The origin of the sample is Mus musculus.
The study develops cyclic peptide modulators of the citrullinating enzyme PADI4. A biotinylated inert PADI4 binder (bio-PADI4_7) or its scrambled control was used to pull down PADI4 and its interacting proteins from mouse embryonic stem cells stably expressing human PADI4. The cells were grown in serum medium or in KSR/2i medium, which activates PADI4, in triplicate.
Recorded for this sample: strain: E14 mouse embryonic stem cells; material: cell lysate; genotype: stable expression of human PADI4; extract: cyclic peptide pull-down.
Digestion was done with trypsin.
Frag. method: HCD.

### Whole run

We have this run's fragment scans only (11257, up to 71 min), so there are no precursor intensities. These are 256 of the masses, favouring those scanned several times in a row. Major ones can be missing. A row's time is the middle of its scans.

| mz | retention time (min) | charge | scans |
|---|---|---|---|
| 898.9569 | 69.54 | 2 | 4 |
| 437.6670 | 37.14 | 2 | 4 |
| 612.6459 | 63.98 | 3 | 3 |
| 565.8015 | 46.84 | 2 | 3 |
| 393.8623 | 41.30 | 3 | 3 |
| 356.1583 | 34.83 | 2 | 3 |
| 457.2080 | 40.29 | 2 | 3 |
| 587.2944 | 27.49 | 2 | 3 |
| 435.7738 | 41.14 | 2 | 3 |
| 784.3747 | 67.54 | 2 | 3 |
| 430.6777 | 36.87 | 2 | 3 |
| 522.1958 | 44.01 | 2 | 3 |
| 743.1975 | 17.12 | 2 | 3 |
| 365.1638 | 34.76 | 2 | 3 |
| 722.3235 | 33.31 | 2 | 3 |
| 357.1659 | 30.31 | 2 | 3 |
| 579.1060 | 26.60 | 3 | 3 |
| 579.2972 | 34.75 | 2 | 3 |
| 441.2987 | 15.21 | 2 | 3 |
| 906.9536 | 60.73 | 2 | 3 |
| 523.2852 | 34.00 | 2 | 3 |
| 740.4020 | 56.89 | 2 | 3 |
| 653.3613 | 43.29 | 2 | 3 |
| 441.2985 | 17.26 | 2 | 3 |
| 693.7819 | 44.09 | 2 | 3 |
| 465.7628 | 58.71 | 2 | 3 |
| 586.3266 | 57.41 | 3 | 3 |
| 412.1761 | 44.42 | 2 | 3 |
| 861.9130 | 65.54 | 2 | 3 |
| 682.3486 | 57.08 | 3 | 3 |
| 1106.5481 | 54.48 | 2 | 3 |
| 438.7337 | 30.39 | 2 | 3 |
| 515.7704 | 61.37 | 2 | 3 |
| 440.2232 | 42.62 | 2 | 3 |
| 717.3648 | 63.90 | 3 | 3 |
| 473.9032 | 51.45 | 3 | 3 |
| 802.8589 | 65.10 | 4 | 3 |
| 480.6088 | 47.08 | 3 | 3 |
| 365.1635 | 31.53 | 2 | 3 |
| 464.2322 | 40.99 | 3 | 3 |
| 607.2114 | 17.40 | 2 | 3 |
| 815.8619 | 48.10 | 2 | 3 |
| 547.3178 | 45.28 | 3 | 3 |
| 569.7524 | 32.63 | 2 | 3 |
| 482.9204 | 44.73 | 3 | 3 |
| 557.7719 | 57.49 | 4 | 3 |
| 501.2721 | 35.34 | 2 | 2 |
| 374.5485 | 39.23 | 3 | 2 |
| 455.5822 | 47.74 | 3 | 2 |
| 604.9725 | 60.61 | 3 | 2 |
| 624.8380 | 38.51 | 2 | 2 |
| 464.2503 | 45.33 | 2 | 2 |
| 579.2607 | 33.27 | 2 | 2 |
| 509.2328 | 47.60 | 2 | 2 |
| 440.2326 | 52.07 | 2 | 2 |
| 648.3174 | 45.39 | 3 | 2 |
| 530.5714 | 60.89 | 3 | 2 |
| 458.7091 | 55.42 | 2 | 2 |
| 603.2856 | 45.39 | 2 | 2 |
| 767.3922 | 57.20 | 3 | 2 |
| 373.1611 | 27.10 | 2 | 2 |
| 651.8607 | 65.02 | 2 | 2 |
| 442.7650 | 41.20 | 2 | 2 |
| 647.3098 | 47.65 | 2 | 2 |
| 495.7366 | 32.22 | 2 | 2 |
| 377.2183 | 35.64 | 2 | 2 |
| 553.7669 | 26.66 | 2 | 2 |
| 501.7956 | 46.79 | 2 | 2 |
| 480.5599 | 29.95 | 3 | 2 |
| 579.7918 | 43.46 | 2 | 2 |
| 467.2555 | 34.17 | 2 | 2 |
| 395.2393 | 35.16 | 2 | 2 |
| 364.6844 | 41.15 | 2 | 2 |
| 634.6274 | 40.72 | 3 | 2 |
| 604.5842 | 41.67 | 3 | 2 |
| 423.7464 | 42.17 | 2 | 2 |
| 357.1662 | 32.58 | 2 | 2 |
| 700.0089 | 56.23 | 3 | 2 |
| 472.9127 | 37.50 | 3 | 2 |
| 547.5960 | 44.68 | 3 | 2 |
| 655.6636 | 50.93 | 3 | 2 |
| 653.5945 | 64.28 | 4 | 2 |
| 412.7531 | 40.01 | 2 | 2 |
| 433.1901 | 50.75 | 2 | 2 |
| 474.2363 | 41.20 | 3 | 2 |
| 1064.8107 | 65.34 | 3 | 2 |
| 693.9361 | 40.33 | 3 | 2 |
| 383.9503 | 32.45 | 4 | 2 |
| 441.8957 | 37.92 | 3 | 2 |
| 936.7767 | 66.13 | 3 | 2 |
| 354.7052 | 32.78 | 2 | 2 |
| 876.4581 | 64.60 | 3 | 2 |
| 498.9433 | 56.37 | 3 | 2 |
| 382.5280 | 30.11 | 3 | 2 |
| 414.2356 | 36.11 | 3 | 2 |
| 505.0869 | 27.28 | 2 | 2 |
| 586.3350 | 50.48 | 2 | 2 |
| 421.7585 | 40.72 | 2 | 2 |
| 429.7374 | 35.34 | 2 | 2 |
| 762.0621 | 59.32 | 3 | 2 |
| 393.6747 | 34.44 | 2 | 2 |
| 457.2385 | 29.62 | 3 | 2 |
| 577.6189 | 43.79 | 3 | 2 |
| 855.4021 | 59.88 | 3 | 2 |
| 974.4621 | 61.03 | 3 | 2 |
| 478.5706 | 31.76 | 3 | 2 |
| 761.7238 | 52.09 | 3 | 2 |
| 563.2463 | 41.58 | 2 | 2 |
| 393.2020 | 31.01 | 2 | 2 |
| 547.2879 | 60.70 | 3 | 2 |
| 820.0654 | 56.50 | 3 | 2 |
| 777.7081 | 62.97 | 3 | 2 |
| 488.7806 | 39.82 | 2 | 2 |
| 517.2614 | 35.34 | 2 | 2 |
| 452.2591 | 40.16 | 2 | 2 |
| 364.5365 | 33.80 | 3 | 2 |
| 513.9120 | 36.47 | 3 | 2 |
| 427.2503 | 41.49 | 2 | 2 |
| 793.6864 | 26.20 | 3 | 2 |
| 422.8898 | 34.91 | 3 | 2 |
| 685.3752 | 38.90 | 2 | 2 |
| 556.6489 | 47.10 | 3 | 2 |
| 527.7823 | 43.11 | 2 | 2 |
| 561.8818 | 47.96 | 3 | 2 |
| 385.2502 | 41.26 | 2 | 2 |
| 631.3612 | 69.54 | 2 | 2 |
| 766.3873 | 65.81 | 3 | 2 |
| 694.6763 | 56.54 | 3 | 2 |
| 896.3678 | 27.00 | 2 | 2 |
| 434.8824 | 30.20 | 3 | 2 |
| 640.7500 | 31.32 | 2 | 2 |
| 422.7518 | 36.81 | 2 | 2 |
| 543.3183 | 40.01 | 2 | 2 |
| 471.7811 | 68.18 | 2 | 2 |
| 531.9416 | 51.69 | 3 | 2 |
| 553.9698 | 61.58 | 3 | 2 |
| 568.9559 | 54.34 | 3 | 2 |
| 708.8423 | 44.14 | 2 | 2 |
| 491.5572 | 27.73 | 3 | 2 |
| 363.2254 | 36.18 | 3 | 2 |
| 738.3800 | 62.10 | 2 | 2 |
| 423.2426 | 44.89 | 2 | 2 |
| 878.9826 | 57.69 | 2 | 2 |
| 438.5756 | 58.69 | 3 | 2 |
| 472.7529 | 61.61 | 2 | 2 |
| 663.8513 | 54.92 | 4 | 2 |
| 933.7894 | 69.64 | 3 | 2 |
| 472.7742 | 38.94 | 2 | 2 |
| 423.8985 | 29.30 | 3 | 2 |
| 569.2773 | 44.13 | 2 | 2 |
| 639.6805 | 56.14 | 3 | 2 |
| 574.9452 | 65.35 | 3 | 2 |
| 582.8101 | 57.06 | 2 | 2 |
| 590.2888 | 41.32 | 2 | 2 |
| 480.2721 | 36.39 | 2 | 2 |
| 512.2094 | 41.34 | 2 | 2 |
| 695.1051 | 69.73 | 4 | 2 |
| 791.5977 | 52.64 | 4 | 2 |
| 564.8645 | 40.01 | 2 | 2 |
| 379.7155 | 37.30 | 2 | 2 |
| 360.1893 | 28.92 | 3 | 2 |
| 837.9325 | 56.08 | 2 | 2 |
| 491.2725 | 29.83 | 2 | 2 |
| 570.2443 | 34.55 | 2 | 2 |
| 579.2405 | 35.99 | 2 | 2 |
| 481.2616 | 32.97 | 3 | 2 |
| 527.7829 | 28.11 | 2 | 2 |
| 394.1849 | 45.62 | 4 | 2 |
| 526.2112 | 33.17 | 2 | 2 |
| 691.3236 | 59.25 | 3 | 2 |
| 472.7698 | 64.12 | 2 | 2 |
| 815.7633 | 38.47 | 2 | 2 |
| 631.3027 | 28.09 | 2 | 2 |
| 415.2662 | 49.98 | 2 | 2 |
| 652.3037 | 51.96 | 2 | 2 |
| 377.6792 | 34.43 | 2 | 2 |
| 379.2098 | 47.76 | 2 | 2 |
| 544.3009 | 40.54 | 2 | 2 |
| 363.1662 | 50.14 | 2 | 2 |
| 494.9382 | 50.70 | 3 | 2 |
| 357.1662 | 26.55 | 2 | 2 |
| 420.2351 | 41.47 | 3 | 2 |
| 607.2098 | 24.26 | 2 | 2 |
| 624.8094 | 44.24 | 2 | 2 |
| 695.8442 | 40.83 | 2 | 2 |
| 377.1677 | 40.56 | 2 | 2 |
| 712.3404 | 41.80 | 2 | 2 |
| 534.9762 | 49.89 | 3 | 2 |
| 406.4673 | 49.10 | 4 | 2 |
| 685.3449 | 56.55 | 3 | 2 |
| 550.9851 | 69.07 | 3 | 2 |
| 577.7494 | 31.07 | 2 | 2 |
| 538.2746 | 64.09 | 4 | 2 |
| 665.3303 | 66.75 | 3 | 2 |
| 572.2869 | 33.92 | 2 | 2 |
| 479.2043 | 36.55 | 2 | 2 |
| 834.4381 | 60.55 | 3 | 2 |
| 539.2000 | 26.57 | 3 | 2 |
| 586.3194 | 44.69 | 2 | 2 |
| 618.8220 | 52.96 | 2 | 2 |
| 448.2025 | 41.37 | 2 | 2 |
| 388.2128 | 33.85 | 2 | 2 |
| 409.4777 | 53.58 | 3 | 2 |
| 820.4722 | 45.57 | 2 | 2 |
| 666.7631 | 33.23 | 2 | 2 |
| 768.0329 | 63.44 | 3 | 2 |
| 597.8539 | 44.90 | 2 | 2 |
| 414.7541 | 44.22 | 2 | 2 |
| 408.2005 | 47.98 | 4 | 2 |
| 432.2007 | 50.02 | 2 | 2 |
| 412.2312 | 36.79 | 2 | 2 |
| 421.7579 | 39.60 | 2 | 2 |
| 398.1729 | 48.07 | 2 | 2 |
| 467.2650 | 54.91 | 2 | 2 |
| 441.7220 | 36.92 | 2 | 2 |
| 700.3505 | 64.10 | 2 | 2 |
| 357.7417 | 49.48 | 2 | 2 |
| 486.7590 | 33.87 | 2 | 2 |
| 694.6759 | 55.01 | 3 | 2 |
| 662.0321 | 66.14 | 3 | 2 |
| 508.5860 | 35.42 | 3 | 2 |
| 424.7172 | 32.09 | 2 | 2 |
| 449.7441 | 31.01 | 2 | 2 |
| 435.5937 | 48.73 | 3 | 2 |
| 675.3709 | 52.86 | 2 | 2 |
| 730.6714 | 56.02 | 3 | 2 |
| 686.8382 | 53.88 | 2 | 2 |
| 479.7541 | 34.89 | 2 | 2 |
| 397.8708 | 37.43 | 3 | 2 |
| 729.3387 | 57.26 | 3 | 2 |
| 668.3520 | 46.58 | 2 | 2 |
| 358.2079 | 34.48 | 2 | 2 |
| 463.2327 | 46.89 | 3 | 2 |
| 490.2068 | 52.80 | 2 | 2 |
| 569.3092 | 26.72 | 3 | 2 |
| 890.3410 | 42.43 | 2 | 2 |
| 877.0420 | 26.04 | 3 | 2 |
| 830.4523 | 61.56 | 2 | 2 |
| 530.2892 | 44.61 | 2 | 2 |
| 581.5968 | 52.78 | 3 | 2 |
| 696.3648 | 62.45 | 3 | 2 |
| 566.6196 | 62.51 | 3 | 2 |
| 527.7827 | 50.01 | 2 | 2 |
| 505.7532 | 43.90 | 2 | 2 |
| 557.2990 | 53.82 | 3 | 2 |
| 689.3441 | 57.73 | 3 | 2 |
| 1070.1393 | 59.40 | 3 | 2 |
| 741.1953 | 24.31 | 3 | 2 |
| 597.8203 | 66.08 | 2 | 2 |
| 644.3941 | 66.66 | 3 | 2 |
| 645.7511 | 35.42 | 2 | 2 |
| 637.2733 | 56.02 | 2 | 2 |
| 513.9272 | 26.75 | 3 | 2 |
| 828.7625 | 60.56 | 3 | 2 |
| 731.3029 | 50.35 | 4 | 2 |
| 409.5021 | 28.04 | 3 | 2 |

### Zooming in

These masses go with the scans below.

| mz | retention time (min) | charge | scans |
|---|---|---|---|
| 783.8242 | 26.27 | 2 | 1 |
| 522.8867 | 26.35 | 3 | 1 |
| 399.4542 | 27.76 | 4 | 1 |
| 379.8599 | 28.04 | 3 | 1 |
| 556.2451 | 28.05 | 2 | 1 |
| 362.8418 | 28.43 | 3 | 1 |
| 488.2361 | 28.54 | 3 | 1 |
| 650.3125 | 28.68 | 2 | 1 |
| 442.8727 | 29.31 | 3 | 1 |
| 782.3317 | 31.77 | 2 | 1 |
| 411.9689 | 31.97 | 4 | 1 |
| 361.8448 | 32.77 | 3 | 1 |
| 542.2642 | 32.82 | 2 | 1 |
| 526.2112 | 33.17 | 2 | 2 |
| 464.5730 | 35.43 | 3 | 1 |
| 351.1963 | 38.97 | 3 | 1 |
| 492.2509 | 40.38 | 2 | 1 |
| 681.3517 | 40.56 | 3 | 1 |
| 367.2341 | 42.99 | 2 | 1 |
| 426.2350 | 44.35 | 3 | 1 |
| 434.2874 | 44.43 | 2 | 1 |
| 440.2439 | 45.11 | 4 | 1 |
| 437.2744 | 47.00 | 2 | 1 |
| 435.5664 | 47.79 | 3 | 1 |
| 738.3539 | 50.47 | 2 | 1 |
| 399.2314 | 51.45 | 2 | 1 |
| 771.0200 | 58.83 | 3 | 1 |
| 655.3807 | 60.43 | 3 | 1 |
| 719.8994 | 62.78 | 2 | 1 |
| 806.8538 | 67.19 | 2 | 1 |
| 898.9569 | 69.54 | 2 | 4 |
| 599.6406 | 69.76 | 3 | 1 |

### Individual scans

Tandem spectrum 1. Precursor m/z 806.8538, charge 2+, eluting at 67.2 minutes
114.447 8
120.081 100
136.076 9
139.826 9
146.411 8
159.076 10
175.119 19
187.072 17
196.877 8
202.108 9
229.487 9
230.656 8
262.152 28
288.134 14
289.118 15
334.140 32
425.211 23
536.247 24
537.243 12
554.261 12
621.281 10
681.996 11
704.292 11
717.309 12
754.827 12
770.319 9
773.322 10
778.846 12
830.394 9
Fragment annotation: none made
First choice: no reliable match

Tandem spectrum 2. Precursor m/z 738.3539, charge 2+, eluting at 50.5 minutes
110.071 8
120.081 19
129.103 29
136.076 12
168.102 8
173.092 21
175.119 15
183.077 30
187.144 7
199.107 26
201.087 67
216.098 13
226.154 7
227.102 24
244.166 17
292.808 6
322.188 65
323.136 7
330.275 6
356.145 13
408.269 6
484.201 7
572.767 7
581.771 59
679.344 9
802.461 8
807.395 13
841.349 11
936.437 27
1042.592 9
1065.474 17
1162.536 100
Fragment annotation:
  175.12 y1 +R
  322.19 y2 +F
  679.34 y5 +ELD
  807.40 y6 +Q
  936.44 y7 +E
  1065.47 y8 +E
  1162.54 y9 +P
  581.77 y9++
  201.09 b2 +EA
  572.77 y9-H2O++
  183.08 b2-H2O
  173.09 a2
  199.11 internal-PE-CO
  227.10 internal-PE
  356.15 internal-PEE
  484.20 internal-PEEQ
  120.08 Imm-F
First choice: EAIPEEQELDFR - 99%

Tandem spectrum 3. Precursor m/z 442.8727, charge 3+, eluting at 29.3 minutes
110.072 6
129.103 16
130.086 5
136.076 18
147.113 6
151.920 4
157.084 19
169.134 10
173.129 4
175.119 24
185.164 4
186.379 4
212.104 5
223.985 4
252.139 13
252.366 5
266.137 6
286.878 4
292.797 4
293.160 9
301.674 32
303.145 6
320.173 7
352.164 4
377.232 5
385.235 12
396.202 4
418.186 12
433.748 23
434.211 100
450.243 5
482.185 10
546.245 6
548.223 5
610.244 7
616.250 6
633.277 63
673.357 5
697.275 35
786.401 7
Fragment annotation:
  175.12 y1 +R
  482.19 y3 +C(cam)M(ox)
  610.24 y4 +Q
  697.28 y5 +S
  320.17 b2 +YR
  434.21 b3 +N
  266.14 b4++ +P
  418.19 y3-CH4SO
  546.25 y4-CH4SO
  633.28 y5-CH4SO
  303.15 b2-NH3
  212.10 internal-NP
  136.08 Imm-Y
First choice: YRNPVSQC(cam)M(ox)R - 99%

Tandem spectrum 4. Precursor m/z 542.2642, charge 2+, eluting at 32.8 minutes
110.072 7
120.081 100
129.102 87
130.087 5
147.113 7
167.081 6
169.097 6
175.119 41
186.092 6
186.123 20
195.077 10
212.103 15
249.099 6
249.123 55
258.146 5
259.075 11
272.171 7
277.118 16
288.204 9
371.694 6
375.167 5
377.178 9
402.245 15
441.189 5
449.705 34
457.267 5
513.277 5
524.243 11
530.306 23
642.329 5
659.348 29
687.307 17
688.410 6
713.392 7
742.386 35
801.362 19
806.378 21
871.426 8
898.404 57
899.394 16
Fragment annotation:
  175.12 y1 +R
  377.18 y3 +SD
  524.24 y4 +F
  687.31 y5 +Y
  898.40 y7 +PN
  449.71 y7++
  186.12 b2 +GK
  441.19 y7-NH3++
  169.10 b2-NH3
  212.10 internal-PN
  375.17 internal-PNY
  120.08 Imm-F
First choice: GKPNYFSDR - 99%
Probably mixed in: FEM(ox)EQNLR (2+, m/z 541.75): b2 277.12, y2 288.20, y3 402.25, y4 530.31, y5 659.35, y6 806.38

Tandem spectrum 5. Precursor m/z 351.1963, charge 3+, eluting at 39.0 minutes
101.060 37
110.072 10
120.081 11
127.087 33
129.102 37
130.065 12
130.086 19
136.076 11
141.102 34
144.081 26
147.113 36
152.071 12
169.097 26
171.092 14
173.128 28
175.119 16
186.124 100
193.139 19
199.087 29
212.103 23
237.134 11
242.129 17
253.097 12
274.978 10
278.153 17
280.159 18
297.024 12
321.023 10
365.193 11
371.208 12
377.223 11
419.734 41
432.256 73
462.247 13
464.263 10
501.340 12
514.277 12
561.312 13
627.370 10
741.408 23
Fragment annotation:
  147.11 y1 +K
  278.15 y2 +M
  377.22 y3 +V
  514.28 y4 +H
  627.37 y5 +L
  741.41 y6 +N
  371.21 y6++
  419.73 y7++ +P
  280.16 y7+++
  129.10 y1-H2O
  130.09 y1-NH3
  186.12 a2
  365.19 internal-NLH
  462.25 internal-PNLH
  464.26 internal-NLHV
  561.31 internal-PNLHV
  110.07 Imm-H
First choice: NVPNLHVMK - 99%

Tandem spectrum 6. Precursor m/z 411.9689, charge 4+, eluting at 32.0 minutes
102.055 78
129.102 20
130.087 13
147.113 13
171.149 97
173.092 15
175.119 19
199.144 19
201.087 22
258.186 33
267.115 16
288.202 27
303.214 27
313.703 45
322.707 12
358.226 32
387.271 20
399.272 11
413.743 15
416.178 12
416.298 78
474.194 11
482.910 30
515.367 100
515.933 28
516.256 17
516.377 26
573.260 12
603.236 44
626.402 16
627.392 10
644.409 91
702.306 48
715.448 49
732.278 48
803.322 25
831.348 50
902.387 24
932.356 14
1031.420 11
Fragment annotation:
  147.11 y1 +K
  303.21 y2 +R
  416.30 y3 +I
  515.37 y4 +V
  258.19 y4++
  644.41 y5 +E
  322.71 y5++
  715.45 y6 +A
  358.23 y6++
  482.91 y12+++
  515.93 y13+++ +V
  199.14 b2 +VV
  129.10 y1-H2O
  130.09 y1-NH3
  399.27 y3-NH3
  626.40 y5-H2O
  313.70 y5-H2O++
  413.74 y7-H2O++
  171.15 a2
  173.09 internal-EA-CO
  201.09 internal-EA
  474.19 internal-DRDS
  102.06 Imm-E
First choice: VVDRDSEEAEVIRK - 99%

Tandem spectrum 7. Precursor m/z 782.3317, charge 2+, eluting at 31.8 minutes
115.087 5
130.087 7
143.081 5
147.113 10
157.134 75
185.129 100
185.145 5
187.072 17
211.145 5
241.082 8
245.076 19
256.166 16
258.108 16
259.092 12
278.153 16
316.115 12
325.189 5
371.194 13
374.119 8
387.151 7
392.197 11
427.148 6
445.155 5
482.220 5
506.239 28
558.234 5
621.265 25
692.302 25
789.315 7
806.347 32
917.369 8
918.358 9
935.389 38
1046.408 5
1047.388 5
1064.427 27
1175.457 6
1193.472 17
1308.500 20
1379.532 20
Fragment annotation:
  147.11 y1 +K
  278.15 y2 +M
  392.20 y3 +N
  506.24 y4 +N
  621.27 y5 +D
  692.30 y6 +A
  806.35 y7 +N
  935.39 y8 +E
  1064.43 y9 +E
  1193.47 y10 +E
  1308.50 y11 +D
  1379.53 y12 +A
  185.13 b2 +LA
  256.17 b3 +A
  371.19 b4 +D
  130.09 y1-NH3
  789.32 y7-NH3
  917.37 y8-H2O
  918.36 y8-NH3
  1175.46 y10-H2O
  482.22 b5-H2O
  157.13 a2
  115.09 internal-AA-CO
  143.08 internal-AA
  187.07 internal-AD
  241.08 internal-EE-H2O
  245.08 internal-DE
  258.11 internal-AAD
  259.09 internal-EE
  316.12 internal-ADE
  374.12 internal-DEE
  387.15 internal-AADE
  445.16 internal-ADEE
First choice: LAADEEENADNNMK - 99%

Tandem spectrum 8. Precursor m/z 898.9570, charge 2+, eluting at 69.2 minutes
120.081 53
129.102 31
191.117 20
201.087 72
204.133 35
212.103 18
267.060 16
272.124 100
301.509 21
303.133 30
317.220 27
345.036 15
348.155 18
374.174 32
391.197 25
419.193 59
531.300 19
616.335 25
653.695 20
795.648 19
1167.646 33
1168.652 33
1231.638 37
Fragment annotation:
  204.13 y2 +GK
  317.22 y3 +L
  1231.64 y11
  616.34 y11++
  201.09 b2 +AQ(deam)
  272.12 b3 +A
  419.19 b4 +F
  129.10 y1-H2O
  391.20 a4
  212.10 internal-PN
  348.16 internal-Q(deam)AF
  120.08 Imm-F
First choice: AQ(deam)AFFPNM(ox)VNMLVLGK - 45%; else AQ(deam)AFFPNMVNM(ox)LVLGK - 45%

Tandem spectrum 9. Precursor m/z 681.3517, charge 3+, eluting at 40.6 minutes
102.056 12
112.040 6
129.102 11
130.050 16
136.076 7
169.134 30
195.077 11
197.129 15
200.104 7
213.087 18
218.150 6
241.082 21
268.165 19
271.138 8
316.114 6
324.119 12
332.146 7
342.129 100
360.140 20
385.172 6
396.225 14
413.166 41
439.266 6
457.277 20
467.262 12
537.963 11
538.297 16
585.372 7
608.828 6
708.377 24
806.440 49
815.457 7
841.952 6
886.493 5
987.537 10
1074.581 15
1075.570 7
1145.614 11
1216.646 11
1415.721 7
Fragment annotation:
  218.15 y2 +AK
  457.28 y5 +PAA
  585.37 y6 +K
  815.46 y8 +TE
  886.49 y9 +A
  987.54 y10 +T
  1074.58 y11 +S
  1145.61 y12 +A
  1216.65 y13 +A
  608.83 y13++
  1415.72 y15 +AQ
  708.38 y15++
  806.44 y17++ +PV
  841.95 y18++ +A
  130.05 b1 +(ac)-S
  360.14 b3 +ET
  129.10 y1-H2O
  241.08 b2-H2O
  342.13 b3-H2O
  413.17 b4-H2O
  102.06 a1
  332.15 a3
  169.13 internal-PV-CO
  197.13 internal-PV
  200.10 internal-AQ
  268.17 internal-APV
  271.14 internal-AQA
  396.23 internal-PVAQ
  467.26 internal-PVAQA
  538.30 internal-PVAQAA
First choice: (ac)-SETAPVAQAASTATEKPAAAK - 99%

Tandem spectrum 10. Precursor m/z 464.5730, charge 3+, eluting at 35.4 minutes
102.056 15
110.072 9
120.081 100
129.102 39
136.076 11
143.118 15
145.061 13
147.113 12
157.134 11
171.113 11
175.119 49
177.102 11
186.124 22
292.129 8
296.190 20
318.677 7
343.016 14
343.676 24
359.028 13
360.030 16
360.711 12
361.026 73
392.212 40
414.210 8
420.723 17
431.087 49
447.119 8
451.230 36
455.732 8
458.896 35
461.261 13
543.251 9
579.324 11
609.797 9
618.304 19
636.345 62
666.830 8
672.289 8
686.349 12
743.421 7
Fragment annotation:
  175.12 y1 +R
  296.19 y4++ +LFR
  360.71 y5++ +E
  618.30 y9++
  414.21 b3 +RQE
  543.25 b4 +E
  672.29 b5 +E
  461.26 y3-NH3
  609.80 y9-NH3++
  458.90 prec-NH3+++
  102.06 Imm-E
  120.08 Imm-F
First choice: RQEEEELFRR - 99%
Probably mixed in: SGFGKFER (2+, m/z 464.24): b2 145.06, b3 292.13, y3 451.23, y4 579.32, y5 636.35

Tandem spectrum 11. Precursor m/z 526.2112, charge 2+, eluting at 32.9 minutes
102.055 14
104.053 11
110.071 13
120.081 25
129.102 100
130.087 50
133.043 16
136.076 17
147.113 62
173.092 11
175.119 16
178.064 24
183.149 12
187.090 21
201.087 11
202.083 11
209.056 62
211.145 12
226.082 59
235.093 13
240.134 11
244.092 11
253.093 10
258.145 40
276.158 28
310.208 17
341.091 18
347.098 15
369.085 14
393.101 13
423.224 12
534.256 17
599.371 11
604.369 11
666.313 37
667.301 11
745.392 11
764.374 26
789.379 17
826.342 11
Fragment annotation:
  147.11 y1 +K
  276.16 y2 +E
  423.22 y3 +F
  666.31 y5 +DQ
  826.34 y6 +C(cam)
  226.08 b2 +(pyro)-QN
  129.10 y1-H2O
  130.09 y1-NH3
  258.15 y2-H2O
  534.26 y4-NH3
  209.06 b2-NH3
  369.09 b3-NH3
  244.09 internal-DQ
  102.06 Imm-E
  120.08 Imm-F
  133.04 Imm-C(cam)
First choice: (pyro)-QNC(cam)DQFEK - 99%

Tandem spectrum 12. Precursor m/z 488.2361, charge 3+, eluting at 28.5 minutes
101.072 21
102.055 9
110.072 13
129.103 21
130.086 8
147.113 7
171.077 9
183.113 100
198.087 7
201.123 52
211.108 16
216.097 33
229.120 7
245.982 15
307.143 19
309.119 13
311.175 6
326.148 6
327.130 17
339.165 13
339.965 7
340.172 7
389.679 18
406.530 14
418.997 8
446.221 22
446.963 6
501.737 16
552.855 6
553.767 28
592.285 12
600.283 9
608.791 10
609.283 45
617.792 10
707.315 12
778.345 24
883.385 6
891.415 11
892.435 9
Fragment annotation:
  147.11 y1 +K
  307.14 y2 +C(cam)
  592.29 y4 +RE
  707.32 y5 +D
  778.35 y6 +A
  389.68 y6++
  446.22 y7++ +L
  553.77 y9++ +SQ
  617.79 y10++ +Q
  229.12 b2 +EV
  129.10 y1-H2O
  130.09 y1-NH3
  501.74 y8-NH3++
  608.79 y10-H2O++
  609.28 y10-NH3++
  211.11 b2-H2O
  339.17 b3-H2O
  102.06 a1
  201.12 a2
  198.09 internal-QS-H2O
  216.10 internal-QS
  101.07 Imm-Q
First choice: EVQSQLADREC(cam)K - 99%

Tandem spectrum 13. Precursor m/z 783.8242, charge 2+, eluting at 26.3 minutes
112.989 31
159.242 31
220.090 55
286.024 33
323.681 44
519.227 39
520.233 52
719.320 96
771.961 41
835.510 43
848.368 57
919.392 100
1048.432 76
Fragment annotation:
  520.23 y4
  719.32 y6 +AQ
  848.37 y7 +E
  919.39 y8 +A
  1048.43 y9 +E
First choice: TDSSQEAEAQANC(cam)R - 90%

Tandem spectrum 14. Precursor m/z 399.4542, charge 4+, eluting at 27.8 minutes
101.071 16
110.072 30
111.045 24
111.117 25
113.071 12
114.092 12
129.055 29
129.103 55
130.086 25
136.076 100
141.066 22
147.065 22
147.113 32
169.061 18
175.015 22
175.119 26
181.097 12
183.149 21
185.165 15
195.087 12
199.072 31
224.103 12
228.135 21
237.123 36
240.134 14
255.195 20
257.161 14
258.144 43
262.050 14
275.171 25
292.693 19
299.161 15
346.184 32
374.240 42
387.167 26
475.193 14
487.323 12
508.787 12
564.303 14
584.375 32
Fragment annotation:
  147.11 y1 +K
  275.17 y2 +Q
  374.24 y3 +V
  487.32 y4 +I
  584.38 y5 +P
  292.69 y5++
  508.79 y9++
  387.17 b7++
  129.10 y1-H2O
  130.09 y1-NH3
  257.16 y2-H2O
  258.14 y2-NH3
  564.30 y10-NH3++
  169.06 b2-H2O
  195.09 internal-GH
  228.14 internal-VQ
  101.07 Imm-Q
  110.07 Imm-H
  136.08 Imm-Y
First choice: EGTYQGHHTPIVQK - 99%

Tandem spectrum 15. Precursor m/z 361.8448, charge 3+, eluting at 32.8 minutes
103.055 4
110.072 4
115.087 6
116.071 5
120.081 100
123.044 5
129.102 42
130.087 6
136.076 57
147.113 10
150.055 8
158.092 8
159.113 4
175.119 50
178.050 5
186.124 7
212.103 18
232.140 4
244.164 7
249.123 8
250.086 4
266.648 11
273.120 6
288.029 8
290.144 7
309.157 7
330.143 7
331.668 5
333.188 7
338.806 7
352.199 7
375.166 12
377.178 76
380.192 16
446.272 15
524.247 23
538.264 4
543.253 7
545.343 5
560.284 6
Same neutral mass as scan 4, in a different charge state and at about the same time. The peaks in common include that scan's b2, y1, y3 and y4.
Fragment annotation:
  175.12 y1 +R
  290.14 y2 +D
  377.18 y3 +S
  524.25 y4 +F
  186.12 b2 +GK
  560.28 b5 +PNY
  158.09 y1-NH3
  273.12 y2-NH3
  380.19 b4-NH3
  543.25 b5-NH3
  212.10 internal-PN
  375.17 internal-PNY
  120.08 Imm-F
  136.08 Imm-Y
First choice: GKPNYFSDR - 98%

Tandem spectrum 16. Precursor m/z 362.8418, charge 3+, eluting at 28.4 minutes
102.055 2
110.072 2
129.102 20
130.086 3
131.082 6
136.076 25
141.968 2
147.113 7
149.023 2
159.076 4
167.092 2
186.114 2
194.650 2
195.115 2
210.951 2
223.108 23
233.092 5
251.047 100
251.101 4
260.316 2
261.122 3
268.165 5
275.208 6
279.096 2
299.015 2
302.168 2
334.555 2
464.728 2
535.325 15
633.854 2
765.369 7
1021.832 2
Fragment annotation:
  147.11 y1 +K
  275.21 y2 +K
  535.33 y4 +PY
  268.17 y4++
  765.37 y6 +DD
  464.73 y7++ +Y
  159.08 b2 +AS
  129.10 y1-H2O
  130.09 y1-NH3
  131.08 a2
  136.08 Imm-Y
First choice: ASYDDPYKK - 99%

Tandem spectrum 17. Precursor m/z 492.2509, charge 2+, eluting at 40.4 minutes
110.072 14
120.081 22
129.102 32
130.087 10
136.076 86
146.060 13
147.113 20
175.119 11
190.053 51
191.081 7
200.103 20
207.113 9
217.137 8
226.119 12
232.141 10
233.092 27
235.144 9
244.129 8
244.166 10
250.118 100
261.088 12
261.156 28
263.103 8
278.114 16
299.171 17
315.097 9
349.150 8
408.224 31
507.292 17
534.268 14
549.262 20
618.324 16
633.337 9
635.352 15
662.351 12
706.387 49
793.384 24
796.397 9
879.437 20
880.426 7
Fragment annotation:
  147.11 y1 +K
  261.16 y2 +N
  408.22 y3 +F
  507.29 y4 +V
  635.35 y5 +Q
  706.39 y6 +A
  278.11 b2 +NY
  349.15 b3 +A
  129.10 y1-H2O
  130.09 y1-NH3
  244.13 y2-NH3
  618.32 y5-NH3
  261.09 b2-NH3
  250.12 a2
  200.10 internal-AQ
  299.17 internal-AQV
  120.08 Imm-F
  136.08 Imm-Y
First choice: NYAQVFNK - 99%

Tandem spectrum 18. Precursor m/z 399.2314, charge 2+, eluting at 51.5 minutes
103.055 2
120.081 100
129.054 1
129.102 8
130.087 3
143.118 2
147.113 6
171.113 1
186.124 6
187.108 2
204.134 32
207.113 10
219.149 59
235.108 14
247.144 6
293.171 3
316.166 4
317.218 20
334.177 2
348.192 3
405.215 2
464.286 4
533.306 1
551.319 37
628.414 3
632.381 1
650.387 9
Fragment annotation:
  147.11 y1 +K
  204.13 y2 +G
  317.22 y3 +L
  464.29 y4 +F
  551.32 y5 +S
  650.39 y6 +V
  247.14 b2 +FV
  334.18 b3 +S
  129.10 y1-H2O
  130.09 y1-NH3
  186.12 y2-H2O
  187.11 y2-NH3
  533.31 y5-H2O
  632.38 y6-H2O
  316.17 b3-H2O
  219.15 a2
  143.12 internal-LG-CO
  171.11 internal-LG
  207.11 internal-SF-CO
  235.11 internal-SF
  348.19 internal-SFL
  405.22 internal-SFLG
  120.08 Imm-F
First choice: FVSFLGK - 99%

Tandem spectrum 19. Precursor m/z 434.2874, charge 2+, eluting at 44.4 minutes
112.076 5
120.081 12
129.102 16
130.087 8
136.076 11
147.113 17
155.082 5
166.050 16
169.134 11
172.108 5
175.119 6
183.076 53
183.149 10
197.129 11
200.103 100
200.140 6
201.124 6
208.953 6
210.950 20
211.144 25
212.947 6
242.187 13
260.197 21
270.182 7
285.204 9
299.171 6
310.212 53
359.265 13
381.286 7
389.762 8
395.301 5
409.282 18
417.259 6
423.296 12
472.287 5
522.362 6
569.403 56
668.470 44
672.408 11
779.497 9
Fragment annotation:
  147.11 y1 +K
  260.20 y2 +I
  359.27 y3 +V
  569.40 y5 +PL
  285.20 y5++
  668.47 y6 +V
  200.10 b2 +AQ
  299.17 b3 +V
  129.10 y1-H2O
  130.09 y1-NH3
  242.19 y2-H2O
  779.50 y7-NH3
  183.08 b2-NH3
  172.11 a2
  169.13 internal-VP-CO
  183.15 internal-PL-CO
  197.13 internal-VP
  211.14 internal-PL
  310.21 internal-VPL
  409.28 internal-VPLV
  423.30 internal-PLVI
First choice: AQVPLVIK - 99%

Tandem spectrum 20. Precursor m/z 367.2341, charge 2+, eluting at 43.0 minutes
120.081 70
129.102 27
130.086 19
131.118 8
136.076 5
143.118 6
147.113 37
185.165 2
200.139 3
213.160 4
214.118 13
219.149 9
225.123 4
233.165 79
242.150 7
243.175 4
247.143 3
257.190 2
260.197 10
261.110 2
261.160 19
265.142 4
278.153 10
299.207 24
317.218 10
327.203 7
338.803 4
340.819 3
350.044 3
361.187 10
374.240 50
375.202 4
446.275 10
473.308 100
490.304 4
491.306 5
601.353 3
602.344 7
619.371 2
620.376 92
Fragment annotation:
  147.11 y1 +K
  260.20 y2 +I
  317.22 y3 +G
  374.24 y4 +G
  473.31 y5 +V
  620.38 y6 +F
  261.16 b2 +IF
  129.10 y1-H2O
  130.09 y1-NH3
  299.21 y3-H2O
  233.17 a2
  214.12 internal-VGG
  219.15 internal-FV-CO
  247.14 internal-FV
  327.20 internal-VGGI
  361.19 internal-FVGG
  120.08 Imm-F
First choice: IFVGGIK - 90%

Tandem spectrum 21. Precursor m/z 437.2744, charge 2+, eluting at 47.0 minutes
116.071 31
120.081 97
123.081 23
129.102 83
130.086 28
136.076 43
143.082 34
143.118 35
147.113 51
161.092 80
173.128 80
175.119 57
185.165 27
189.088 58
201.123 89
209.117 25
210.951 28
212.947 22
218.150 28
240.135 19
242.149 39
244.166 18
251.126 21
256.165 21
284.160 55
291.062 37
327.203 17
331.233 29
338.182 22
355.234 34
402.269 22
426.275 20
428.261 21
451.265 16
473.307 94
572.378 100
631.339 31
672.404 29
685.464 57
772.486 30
Fragment annotation:
  147.11 y1 +K
  218.15 y2 +A
  331.23 y3 +L
  402.27 y4 +A
  473.31 y5 +A
  572.38 y6 +V
  685.46 y7 +L
  772.49 y8 +S
  189.09 b2 +TS
  129.10 y1-H2O
  130.09 y1-NH3
  201.12 y2-NH3
  284.16 b3-H2O
  161.09 a2
  428.26 prec-H2O++
  143.08 internal-AA
  242.15 internal-VAA
  256.17 internal-AAL
  327.20 internal-AALA
  355.23 internal-LVAA
First choice: TSLVAALAK - 99%

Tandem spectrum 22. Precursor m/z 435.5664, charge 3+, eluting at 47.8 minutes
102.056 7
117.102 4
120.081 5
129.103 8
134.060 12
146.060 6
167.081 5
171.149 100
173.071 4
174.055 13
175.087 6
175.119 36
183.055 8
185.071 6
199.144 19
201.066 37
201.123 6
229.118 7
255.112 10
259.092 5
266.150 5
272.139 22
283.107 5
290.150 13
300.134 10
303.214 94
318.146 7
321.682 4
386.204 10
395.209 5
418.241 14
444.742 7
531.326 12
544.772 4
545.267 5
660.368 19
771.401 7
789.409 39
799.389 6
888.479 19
Fragment annotation:
  175.12 y1 +R
  199.14 b2 +VV
  771.40 b7
  544.77 y9-H2O++
  545.27 y9-NH3++
  171.15 a2
First choice: VVDTIDQLVM(ox)R - 90%

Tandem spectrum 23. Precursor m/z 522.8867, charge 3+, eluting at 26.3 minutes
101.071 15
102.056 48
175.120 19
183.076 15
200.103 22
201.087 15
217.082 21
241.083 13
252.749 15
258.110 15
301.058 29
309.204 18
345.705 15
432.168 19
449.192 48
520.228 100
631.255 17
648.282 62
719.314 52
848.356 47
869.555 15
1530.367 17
Same neutral mass as scan 13, in a different charge state and at about the same time. Recurring here: that scan's y4, y6 and y7.
Fragment annotation:
  175.12 y1 +R
  449.19 y3 +NC(cam)
  520.23 y4 +A
  648.28 y5 +Q
  719.31 y6 +A
  848.36 y7 +E
  217.08 b2 +TD
  432.17 y3-NH3
  631.26 y5-NH3
  183.08 internal-EA-H2O
  200.10 internal-AQ
  201.09 internal-EA
  258.11 internal-QE
  101.07 Imm-Q
  102.06 Imm-E
First choice: TDSSQEAEAQANC(cam)R - 99%

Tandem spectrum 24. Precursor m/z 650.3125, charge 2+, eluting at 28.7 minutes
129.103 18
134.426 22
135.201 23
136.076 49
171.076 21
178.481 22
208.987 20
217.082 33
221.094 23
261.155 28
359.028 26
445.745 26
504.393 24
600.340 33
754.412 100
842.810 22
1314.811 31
Fragment annotation:
  261.16 y2 +NK
  600.34 y5 +PEI
  754.41 y7 +PG
  217.08 b2 +TD
  129.10 y1-H2O
First choice: TDTNNPGPEINK - 90%

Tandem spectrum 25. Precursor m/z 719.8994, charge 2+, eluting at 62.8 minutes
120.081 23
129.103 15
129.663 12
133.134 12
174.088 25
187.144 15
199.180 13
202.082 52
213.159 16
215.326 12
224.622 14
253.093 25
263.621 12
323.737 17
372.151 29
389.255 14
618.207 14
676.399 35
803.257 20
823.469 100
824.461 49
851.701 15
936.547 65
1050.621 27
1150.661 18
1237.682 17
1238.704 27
Fragment annotation:
  389.26 y3 +ITR
  676.40 y6 +SSL
  823.47 y7 +F
  936.55 y8 +L
  1150.66 y10 +TL
  202.08 b2 +NS
  372.15 b4-H2O
  174.09 a2
  120.08 Imm-F
First choice: NSSTLLFSSLITR - 99%

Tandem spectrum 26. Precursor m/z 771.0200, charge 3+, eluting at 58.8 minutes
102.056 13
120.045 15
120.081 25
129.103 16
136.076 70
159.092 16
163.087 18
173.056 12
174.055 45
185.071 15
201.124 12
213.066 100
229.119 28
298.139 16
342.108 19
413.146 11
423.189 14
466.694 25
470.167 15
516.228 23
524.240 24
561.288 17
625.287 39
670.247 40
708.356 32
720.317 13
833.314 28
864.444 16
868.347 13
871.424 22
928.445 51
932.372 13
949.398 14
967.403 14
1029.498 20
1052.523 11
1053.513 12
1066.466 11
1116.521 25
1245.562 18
Fragment annotation:
  423.19 y3 +M(ox)EK
  524.24 y4 +T
  625.29 y5 +T
  871.42 y7 +VF
  928.45 y8 +G
  1029.50 y9 +T
  1116.52 y10 +S
  1245.56 y11 +E
  868.35 b8
  967.40 b9 +V
  1066.47 b10 +V
  129.10 y1-H2O
  561.29 y5-CH4SO
  708.36 y6-CH4SO
  864.44 y8-CH4SO
  1052.52 y10-CH4SO
  949.40 b9-H2O
  163.09 a1
  201.12 internal-VE-CO
  229.12 internal-VE
  102.06 Imm-E
  120.08 Imm-F
  136.08 Imm-Y
  159.09 Imm-W
First choice: W(kyn)GEAGAEYVVESTGVFTTM(ox)EK - 85%; else other - 15%

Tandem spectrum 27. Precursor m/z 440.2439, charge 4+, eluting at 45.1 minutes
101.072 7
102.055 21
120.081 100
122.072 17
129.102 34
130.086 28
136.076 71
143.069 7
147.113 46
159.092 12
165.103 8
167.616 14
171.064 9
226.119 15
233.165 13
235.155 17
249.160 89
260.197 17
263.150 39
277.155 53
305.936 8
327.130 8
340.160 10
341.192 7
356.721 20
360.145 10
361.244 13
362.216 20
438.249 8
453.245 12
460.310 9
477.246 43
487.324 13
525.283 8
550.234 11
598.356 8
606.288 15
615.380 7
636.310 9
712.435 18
Fragment annotation: none made
First choice: no reliable match

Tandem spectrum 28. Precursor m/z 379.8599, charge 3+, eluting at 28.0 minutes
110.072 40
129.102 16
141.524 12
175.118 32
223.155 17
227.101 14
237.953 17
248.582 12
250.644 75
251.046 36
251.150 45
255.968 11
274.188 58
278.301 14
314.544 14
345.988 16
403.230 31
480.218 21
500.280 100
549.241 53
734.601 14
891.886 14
Fragment annotation:
  175.12 y1 +R
  274.19 y2 +V
  403.23 y3 +E
  500.28 y4 +P
  250.64 y4++
  251.15 b2 +HI
  480.22 b4 +ND
  549.24 b5-H2O
  223.16 a2
  227.10 internal-PE
  110.07 Imm-H
First choice: HINDSAPEVR - 99%

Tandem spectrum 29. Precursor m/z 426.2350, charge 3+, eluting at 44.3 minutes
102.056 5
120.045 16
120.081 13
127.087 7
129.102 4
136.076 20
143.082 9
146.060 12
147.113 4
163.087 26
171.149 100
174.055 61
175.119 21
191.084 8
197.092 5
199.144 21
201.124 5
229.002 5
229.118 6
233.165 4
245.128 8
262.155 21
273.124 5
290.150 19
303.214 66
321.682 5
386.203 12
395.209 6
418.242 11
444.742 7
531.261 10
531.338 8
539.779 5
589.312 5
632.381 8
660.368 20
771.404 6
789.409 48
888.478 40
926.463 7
Fragment annotation: none made
First choice: no reliable match

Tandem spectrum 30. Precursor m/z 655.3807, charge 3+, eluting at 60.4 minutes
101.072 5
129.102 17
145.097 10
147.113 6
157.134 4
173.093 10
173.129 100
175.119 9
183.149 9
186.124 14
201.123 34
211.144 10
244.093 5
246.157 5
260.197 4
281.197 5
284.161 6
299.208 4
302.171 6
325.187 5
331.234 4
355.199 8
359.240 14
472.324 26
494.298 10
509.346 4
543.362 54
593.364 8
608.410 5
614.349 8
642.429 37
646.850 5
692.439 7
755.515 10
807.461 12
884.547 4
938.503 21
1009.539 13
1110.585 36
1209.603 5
Fragment annotation: none made
First choice: none found
Some peaks fit a peptide that may have been co-isolated: TVTAMDVVYALK (2+, m/z 655.85): y1 147.11, b2 201.12, y2 260.20, b3 302.17, y3 331.23, y4 494.30, y5 593.36, y6 692.44, y7 807.46, y8 938.50, y9 1009.54, y10 1110.59

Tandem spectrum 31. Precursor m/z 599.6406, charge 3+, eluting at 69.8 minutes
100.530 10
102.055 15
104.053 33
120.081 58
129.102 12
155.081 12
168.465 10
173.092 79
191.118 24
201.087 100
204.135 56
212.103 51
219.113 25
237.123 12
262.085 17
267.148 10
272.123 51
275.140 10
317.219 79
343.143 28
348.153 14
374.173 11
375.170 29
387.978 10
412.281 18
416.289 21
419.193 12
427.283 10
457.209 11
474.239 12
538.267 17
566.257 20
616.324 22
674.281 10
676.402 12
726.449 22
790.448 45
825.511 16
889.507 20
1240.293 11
Fragment annotation:
  204.14 y2 +GK
  317.22 y3 +L
  416.29 y4 +V
  676.40 y6 +M(ox)L
  790.45 y7 +N
  889.51 y8 +V
  616.32 y11++ +PNM
  201.09 b2 +AQ(deam)
  272.12 b3 +A
  419.19 b4 +F
  566.26 b5 +F
  129.10 y1-H2O
  726.45 y7-CH4SO
  173.09 a2
  538.27 a5
  191.12 internal-AF-CO
  212.10 internal-PN
  219.11 internal-AF
  262.09 internal-NM(ox)
  343.14 internal-PNM
  348.15 internal-Q(deam)AF
  375.17 internal-NM(ox)L
  474.24 internal-VNM(ox)L
  104.05 Imm-M
  120.08 Imm-F
First choice: AQ(deam)AFFPNMVNM(ox)LVLGK - 98%

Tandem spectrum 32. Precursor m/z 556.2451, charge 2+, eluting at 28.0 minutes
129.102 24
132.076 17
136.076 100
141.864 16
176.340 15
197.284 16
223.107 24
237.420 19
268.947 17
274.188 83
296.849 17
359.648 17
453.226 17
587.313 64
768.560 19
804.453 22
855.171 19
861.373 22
Fragment annotation:
  274.19 y2 +VR
  587.31 y5 +PTD
  861.37 y7 +NC(cam)
  223.11 a2
  136.08 Imm-Y
First choice: YSNC(cam)PTDVR - 90%

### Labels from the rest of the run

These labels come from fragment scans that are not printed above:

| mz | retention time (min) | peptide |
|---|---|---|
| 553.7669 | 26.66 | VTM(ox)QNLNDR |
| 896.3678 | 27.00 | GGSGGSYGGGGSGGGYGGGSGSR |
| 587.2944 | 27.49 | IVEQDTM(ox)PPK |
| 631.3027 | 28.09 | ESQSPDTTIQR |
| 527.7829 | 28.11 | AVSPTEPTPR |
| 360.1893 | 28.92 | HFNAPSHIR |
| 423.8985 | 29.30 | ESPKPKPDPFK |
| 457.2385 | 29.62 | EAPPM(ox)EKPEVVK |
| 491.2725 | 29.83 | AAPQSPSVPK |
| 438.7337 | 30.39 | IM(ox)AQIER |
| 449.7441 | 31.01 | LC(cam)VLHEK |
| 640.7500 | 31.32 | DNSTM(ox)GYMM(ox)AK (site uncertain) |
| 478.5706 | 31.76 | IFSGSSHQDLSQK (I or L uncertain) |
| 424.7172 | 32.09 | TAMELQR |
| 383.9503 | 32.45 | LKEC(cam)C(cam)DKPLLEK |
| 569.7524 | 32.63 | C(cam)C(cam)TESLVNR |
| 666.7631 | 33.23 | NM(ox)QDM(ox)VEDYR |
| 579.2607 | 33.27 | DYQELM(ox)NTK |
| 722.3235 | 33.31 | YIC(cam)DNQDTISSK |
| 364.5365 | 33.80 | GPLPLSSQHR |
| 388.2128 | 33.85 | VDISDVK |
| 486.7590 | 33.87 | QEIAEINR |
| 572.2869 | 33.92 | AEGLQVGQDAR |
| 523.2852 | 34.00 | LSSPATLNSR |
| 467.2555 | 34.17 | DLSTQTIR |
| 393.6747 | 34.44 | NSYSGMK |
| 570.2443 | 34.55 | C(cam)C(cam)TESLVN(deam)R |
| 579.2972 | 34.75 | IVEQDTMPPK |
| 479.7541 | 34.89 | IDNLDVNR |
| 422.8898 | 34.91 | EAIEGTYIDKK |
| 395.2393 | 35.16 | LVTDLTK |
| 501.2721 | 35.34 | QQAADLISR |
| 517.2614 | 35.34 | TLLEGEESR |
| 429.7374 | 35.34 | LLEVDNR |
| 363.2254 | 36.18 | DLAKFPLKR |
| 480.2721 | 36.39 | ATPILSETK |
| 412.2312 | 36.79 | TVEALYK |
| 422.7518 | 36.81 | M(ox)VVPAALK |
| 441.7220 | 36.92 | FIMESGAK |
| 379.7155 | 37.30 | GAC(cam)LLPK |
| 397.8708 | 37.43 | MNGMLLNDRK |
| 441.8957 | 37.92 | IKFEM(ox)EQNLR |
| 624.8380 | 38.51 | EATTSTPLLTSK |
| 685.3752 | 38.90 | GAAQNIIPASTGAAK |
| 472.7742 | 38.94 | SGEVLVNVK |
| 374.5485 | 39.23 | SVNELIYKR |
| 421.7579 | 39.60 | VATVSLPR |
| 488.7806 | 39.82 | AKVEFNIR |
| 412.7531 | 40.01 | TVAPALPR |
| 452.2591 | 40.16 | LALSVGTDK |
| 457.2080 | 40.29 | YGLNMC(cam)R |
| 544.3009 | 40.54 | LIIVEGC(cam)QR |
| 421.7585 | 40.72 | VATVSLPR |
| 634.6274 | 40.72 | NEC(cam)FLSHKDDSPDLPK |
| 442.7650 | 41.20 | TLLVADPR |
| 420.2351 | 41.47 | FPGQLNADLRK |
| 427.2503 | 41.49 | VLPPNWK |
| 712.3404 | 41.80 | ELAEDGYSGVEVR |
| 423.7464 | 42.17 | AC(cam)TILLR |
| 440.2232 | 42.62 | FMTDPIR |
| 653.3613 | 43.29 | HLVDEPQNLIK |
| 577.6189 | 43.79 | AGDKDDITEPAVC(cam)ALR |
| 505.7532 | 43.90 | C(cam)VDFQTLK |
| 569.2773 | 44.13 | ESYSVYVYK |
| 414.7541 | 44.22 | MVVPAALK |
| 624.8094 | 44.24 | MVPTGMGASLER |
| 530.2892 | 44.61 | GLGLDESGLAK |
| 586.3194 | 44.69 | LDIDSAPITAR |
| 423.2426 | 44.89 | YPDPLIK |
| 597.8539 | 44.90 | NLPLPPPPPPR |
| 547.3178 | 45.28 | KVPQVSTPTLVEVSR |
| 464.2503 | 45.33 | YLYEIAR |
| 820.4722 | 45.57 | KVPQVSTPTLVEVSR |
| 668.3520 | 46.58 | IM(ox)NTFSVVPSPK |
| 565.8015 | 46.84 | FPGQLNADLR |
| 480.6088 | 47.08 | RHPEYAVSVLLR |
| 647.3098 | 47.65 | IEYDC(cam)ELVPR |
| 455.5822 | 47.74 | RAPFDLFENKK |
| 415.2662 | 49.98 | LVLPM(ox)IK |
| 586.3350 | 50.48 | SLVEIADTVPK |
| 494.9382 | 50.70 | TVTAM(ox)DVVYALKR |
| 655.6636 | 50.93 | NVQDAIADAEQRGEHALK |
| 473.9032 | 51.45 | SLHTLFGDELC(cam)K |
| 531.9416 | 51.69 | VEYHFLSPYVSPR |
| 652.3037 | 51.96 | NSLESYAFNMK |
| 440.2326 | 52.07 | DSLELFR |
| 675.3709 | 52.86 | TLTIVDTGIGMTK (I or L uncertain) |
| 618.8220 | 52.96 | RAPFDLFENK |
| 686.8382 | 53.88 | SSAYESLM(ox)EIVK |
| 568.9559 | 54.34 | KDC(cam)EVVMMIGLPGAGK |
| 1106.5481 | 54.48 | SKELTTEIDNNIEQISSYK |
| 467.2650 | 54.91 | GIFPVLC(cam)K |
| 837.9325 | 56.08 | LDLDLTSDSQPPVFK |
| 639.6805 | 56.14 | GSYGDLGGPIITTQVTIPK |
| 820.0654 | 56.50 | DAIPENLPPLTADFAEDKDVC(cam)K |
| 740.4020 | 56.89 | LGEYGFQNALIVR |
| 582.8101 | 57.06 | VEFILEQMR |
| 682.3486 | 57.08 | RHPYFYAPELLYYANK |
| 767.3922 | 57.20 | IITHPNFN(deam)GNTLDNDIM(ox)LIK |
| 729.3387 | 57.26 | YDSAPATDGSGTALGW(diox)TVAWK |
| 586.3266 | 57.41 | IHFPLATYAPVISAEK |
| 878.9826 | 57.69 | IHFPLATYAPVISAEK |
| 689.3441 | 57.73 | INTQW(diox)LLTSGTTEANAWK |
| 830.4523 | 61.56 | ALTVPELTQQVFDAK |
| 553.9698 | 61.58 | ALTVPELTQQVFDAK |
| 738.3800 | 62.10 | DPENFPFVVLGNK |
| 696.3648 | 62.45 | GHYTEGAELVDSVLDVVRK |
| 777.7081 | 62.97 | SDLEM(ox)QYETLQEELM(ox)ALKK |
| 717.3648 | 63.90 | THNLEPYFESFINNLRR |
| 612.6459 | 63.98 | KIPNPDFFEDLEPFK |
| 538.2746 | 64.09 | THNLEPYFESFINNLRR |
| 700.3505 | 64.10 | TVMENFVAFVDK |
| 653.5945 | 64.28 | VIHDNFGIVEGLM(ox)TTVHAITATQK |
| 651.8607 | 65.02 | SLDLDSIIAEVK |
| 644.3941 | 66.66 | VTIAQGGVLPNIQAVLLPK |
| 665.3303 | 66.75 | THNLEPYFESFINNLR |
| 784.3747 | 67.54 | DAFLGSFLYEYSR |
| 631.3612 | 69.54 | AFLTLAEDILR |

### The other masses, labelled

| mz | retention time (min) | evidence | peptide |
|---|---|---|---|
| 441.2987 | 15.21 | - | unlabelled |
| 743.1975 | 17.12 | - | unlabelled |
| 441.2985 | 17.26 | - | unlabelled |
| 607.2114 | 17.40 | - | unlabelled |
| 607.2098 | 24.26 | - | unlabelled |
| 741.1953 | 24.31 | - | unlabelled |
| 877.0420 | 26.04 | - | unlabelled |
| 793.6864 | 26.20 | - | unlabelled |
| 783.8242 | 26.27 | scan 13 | TDSSQEAEAQANC(cam)R |
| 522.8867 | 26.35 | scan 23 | TDSSQEAEAQANC(cam)R |
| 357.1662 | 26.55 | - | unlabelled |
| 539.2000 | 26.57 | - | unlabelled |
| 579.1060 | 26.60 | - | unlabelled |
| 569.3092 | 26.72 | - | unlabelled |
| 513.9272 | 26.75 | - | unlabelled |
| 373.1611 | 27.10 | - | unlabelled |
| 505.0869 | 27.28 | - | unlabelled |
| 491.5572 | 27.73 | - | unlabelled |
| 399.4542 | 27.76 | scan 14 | EGTYQGHHTPIVQK |
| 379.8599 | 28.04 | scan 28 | HINDSAPEVR |
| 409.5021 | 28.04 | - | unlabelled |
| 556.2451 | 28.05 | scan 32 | YSNC(cam)PTDVR |
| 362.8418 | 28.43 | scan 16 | ASYDDPYKK |
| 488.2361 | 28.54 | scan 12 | EVQSQLADREC(cam)K |
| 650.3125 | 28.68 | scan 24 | TDTNNPGPEINK |
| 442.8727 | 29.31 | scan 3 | YRNPVSQC(cam)M(ox)R |
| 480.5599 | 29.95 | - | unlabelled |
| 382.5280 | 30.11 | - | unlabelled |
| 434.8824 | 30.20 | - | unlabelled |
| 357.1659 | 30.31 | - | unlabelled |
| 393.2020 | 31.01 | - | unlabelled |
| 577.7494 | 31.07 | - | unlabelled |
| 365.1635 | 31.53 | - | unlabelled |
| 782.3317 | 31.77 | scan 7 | LAADEEENADNNMK |
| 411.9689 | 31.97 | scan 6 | VVDRDSEEAEVIRK |
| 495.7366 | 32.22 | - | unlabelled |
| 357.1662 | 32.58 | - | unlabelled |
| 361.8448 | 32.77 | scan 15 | GKPNYFSDR |
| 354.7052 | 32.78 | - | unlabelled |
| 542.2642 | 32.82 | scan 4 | GKPNYFSDR |
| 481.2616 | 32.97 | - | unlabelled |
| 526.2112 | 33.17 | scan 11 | (pyro)-QNC(cam)DQFEK |
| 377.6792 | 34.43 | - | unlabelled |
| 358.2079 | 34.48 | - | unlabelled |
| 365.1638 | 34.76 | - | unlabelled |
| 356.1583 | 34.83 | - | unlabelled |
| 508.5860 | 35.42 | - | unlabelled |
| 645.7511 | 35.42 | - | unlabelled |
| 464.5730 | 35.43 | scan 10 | RQEEEELFRR |
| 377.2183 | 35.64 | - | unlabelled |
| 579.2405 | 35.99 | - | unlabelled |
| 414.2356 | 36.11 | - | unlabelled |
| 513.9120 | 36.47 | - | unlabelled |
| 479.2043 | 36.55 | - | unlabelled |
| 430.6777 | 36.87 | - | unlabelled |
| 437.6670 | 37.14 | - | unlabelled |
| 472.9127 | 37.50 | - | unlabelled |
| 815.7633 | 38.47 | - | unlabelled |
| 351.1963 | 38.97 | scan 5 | NVPNLHVMK |
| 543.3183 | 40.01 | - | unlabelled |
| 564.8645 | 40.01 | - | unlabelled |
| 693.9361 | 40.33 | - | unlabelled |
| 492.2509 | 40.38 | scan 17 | NYAQVFNK |
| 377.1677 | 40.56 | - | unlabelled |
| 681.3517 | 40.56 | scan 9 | (ac)-SETAPVAQAASTATEKPAAAK |
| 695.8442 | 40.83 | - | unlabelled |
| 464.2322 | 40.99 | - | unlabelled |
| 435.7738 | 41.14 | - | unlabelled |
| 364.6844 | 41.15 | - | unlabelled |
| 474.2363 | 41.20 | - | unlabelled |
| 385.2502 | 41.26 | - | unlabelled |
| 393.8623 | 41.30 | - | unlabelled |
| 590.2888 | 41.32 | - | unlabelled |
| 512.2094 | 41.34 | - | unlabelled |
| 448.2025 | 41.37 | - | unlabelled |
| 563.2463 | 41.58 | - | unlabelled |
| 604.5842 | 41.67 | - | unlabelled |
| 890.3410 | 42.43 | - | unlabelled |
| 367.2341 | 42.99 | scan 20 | IFVGGIK |
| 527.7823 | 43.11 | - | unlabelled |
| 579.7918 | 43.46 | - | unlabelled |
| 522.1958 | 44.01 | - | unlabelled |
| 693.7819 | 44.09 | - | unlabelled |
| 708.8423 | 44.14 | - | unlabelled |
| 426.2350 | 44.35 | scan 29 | unlabelled |
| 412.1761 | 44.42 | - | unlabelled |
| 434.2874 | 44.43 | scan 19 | AQVPLVIK |
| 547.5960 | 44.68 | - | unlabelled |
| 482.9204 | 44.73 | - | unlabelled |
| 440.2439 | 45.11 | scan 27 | unlabelled |
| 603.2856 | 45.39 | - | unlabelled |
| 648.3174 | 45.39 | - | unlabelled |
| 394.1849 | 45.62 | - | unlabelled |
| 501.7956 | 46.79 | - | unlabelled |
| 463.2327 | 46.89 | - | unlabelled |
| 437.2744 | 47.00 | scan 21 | TSLVAALAK |
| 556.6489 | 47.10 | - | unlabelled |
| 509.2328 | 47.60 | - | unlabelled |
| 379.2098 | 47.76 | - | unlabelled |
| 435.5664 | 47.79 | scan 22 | VVDTIDQLVM(ox)R |
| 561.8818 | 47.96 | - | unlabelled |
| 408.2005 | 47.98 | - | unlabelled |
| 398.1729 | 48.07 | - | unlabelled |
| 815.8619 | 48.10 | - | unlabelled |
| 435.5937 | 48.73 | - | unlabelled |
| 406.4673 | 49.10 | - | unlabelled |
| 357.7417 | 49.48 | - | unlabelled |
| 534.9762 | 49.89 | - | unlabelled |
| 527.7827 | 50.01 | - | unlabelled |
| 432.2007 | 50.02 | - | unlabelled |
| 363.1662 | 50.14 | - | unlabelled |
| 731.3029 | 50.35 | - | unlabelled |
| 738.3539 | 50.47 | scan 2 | EAIPEEQELDFR |
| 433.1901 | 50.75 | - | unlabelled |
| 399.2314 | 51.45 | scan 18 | FVSFLGK |
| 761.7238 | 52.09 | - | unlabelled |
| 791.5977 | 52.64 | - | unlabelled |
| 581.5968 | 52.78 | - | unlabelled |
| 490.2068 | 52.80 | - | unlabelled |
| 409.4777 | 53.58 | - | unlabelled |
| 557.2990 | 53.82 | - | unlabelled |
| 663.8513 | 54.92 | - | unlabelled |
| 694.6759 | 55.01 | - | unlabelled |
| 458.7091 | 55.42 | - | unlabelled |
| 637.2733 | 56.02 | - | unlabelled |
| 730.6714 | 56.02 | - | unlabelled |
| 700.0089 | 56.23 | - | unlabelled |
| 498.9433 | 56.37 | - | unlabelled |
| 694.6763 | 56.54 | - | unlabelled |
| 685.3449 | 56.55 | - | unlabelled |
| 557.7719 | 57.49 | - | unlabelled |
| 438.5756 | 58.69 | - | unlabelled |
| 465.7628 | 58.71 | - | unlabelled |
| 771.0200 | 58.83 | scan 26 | W(kyn)GEAGAEYVVESTGVFTTM(ox)EK |
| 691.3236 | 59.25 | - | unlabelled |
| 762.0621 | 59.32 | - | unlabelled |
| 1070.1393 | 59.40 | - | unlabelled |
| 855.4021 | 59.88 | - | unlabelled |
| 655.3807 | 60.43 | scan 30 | unlabelled |
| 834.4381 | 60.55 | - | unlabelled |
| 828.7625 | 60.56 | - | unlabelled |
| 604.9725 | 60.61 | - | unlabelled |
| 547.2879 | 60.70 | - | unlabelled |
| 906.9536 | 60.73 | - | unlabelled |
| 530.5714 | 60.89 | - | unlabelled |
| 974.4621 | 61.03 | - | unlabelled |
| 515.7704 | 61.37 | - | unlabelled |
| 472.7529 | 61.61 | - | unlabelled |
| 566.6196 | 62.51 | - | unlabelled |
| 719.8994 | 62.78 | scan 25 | NSSTLLFSSLITR |
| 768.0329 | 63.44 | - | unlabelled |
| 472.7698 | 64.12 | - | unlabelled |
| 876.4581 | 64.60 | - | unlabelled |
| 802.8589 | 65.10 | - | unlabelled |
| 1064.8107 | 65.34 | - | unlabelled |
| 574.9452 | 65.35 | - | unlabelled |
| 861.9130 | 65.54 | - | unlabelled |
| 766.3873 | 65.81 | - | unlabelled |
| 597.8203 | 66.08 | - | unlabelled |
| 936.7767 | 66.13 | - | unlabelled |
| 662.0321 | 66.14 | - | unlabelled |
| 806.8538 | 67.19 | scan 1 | unlabelled |
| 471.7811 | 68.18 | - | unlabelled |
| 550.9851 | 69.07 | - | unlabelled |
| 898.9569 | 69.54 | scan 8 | AQ(deam)AFFPNM(ox)VNMLVLGK (site uncertain) |
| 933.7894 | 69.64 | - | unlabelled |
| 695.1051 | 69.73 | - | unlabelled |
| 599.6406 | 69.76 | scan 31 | AQ(deam)AFFPNMVNM(ox)LVLGK |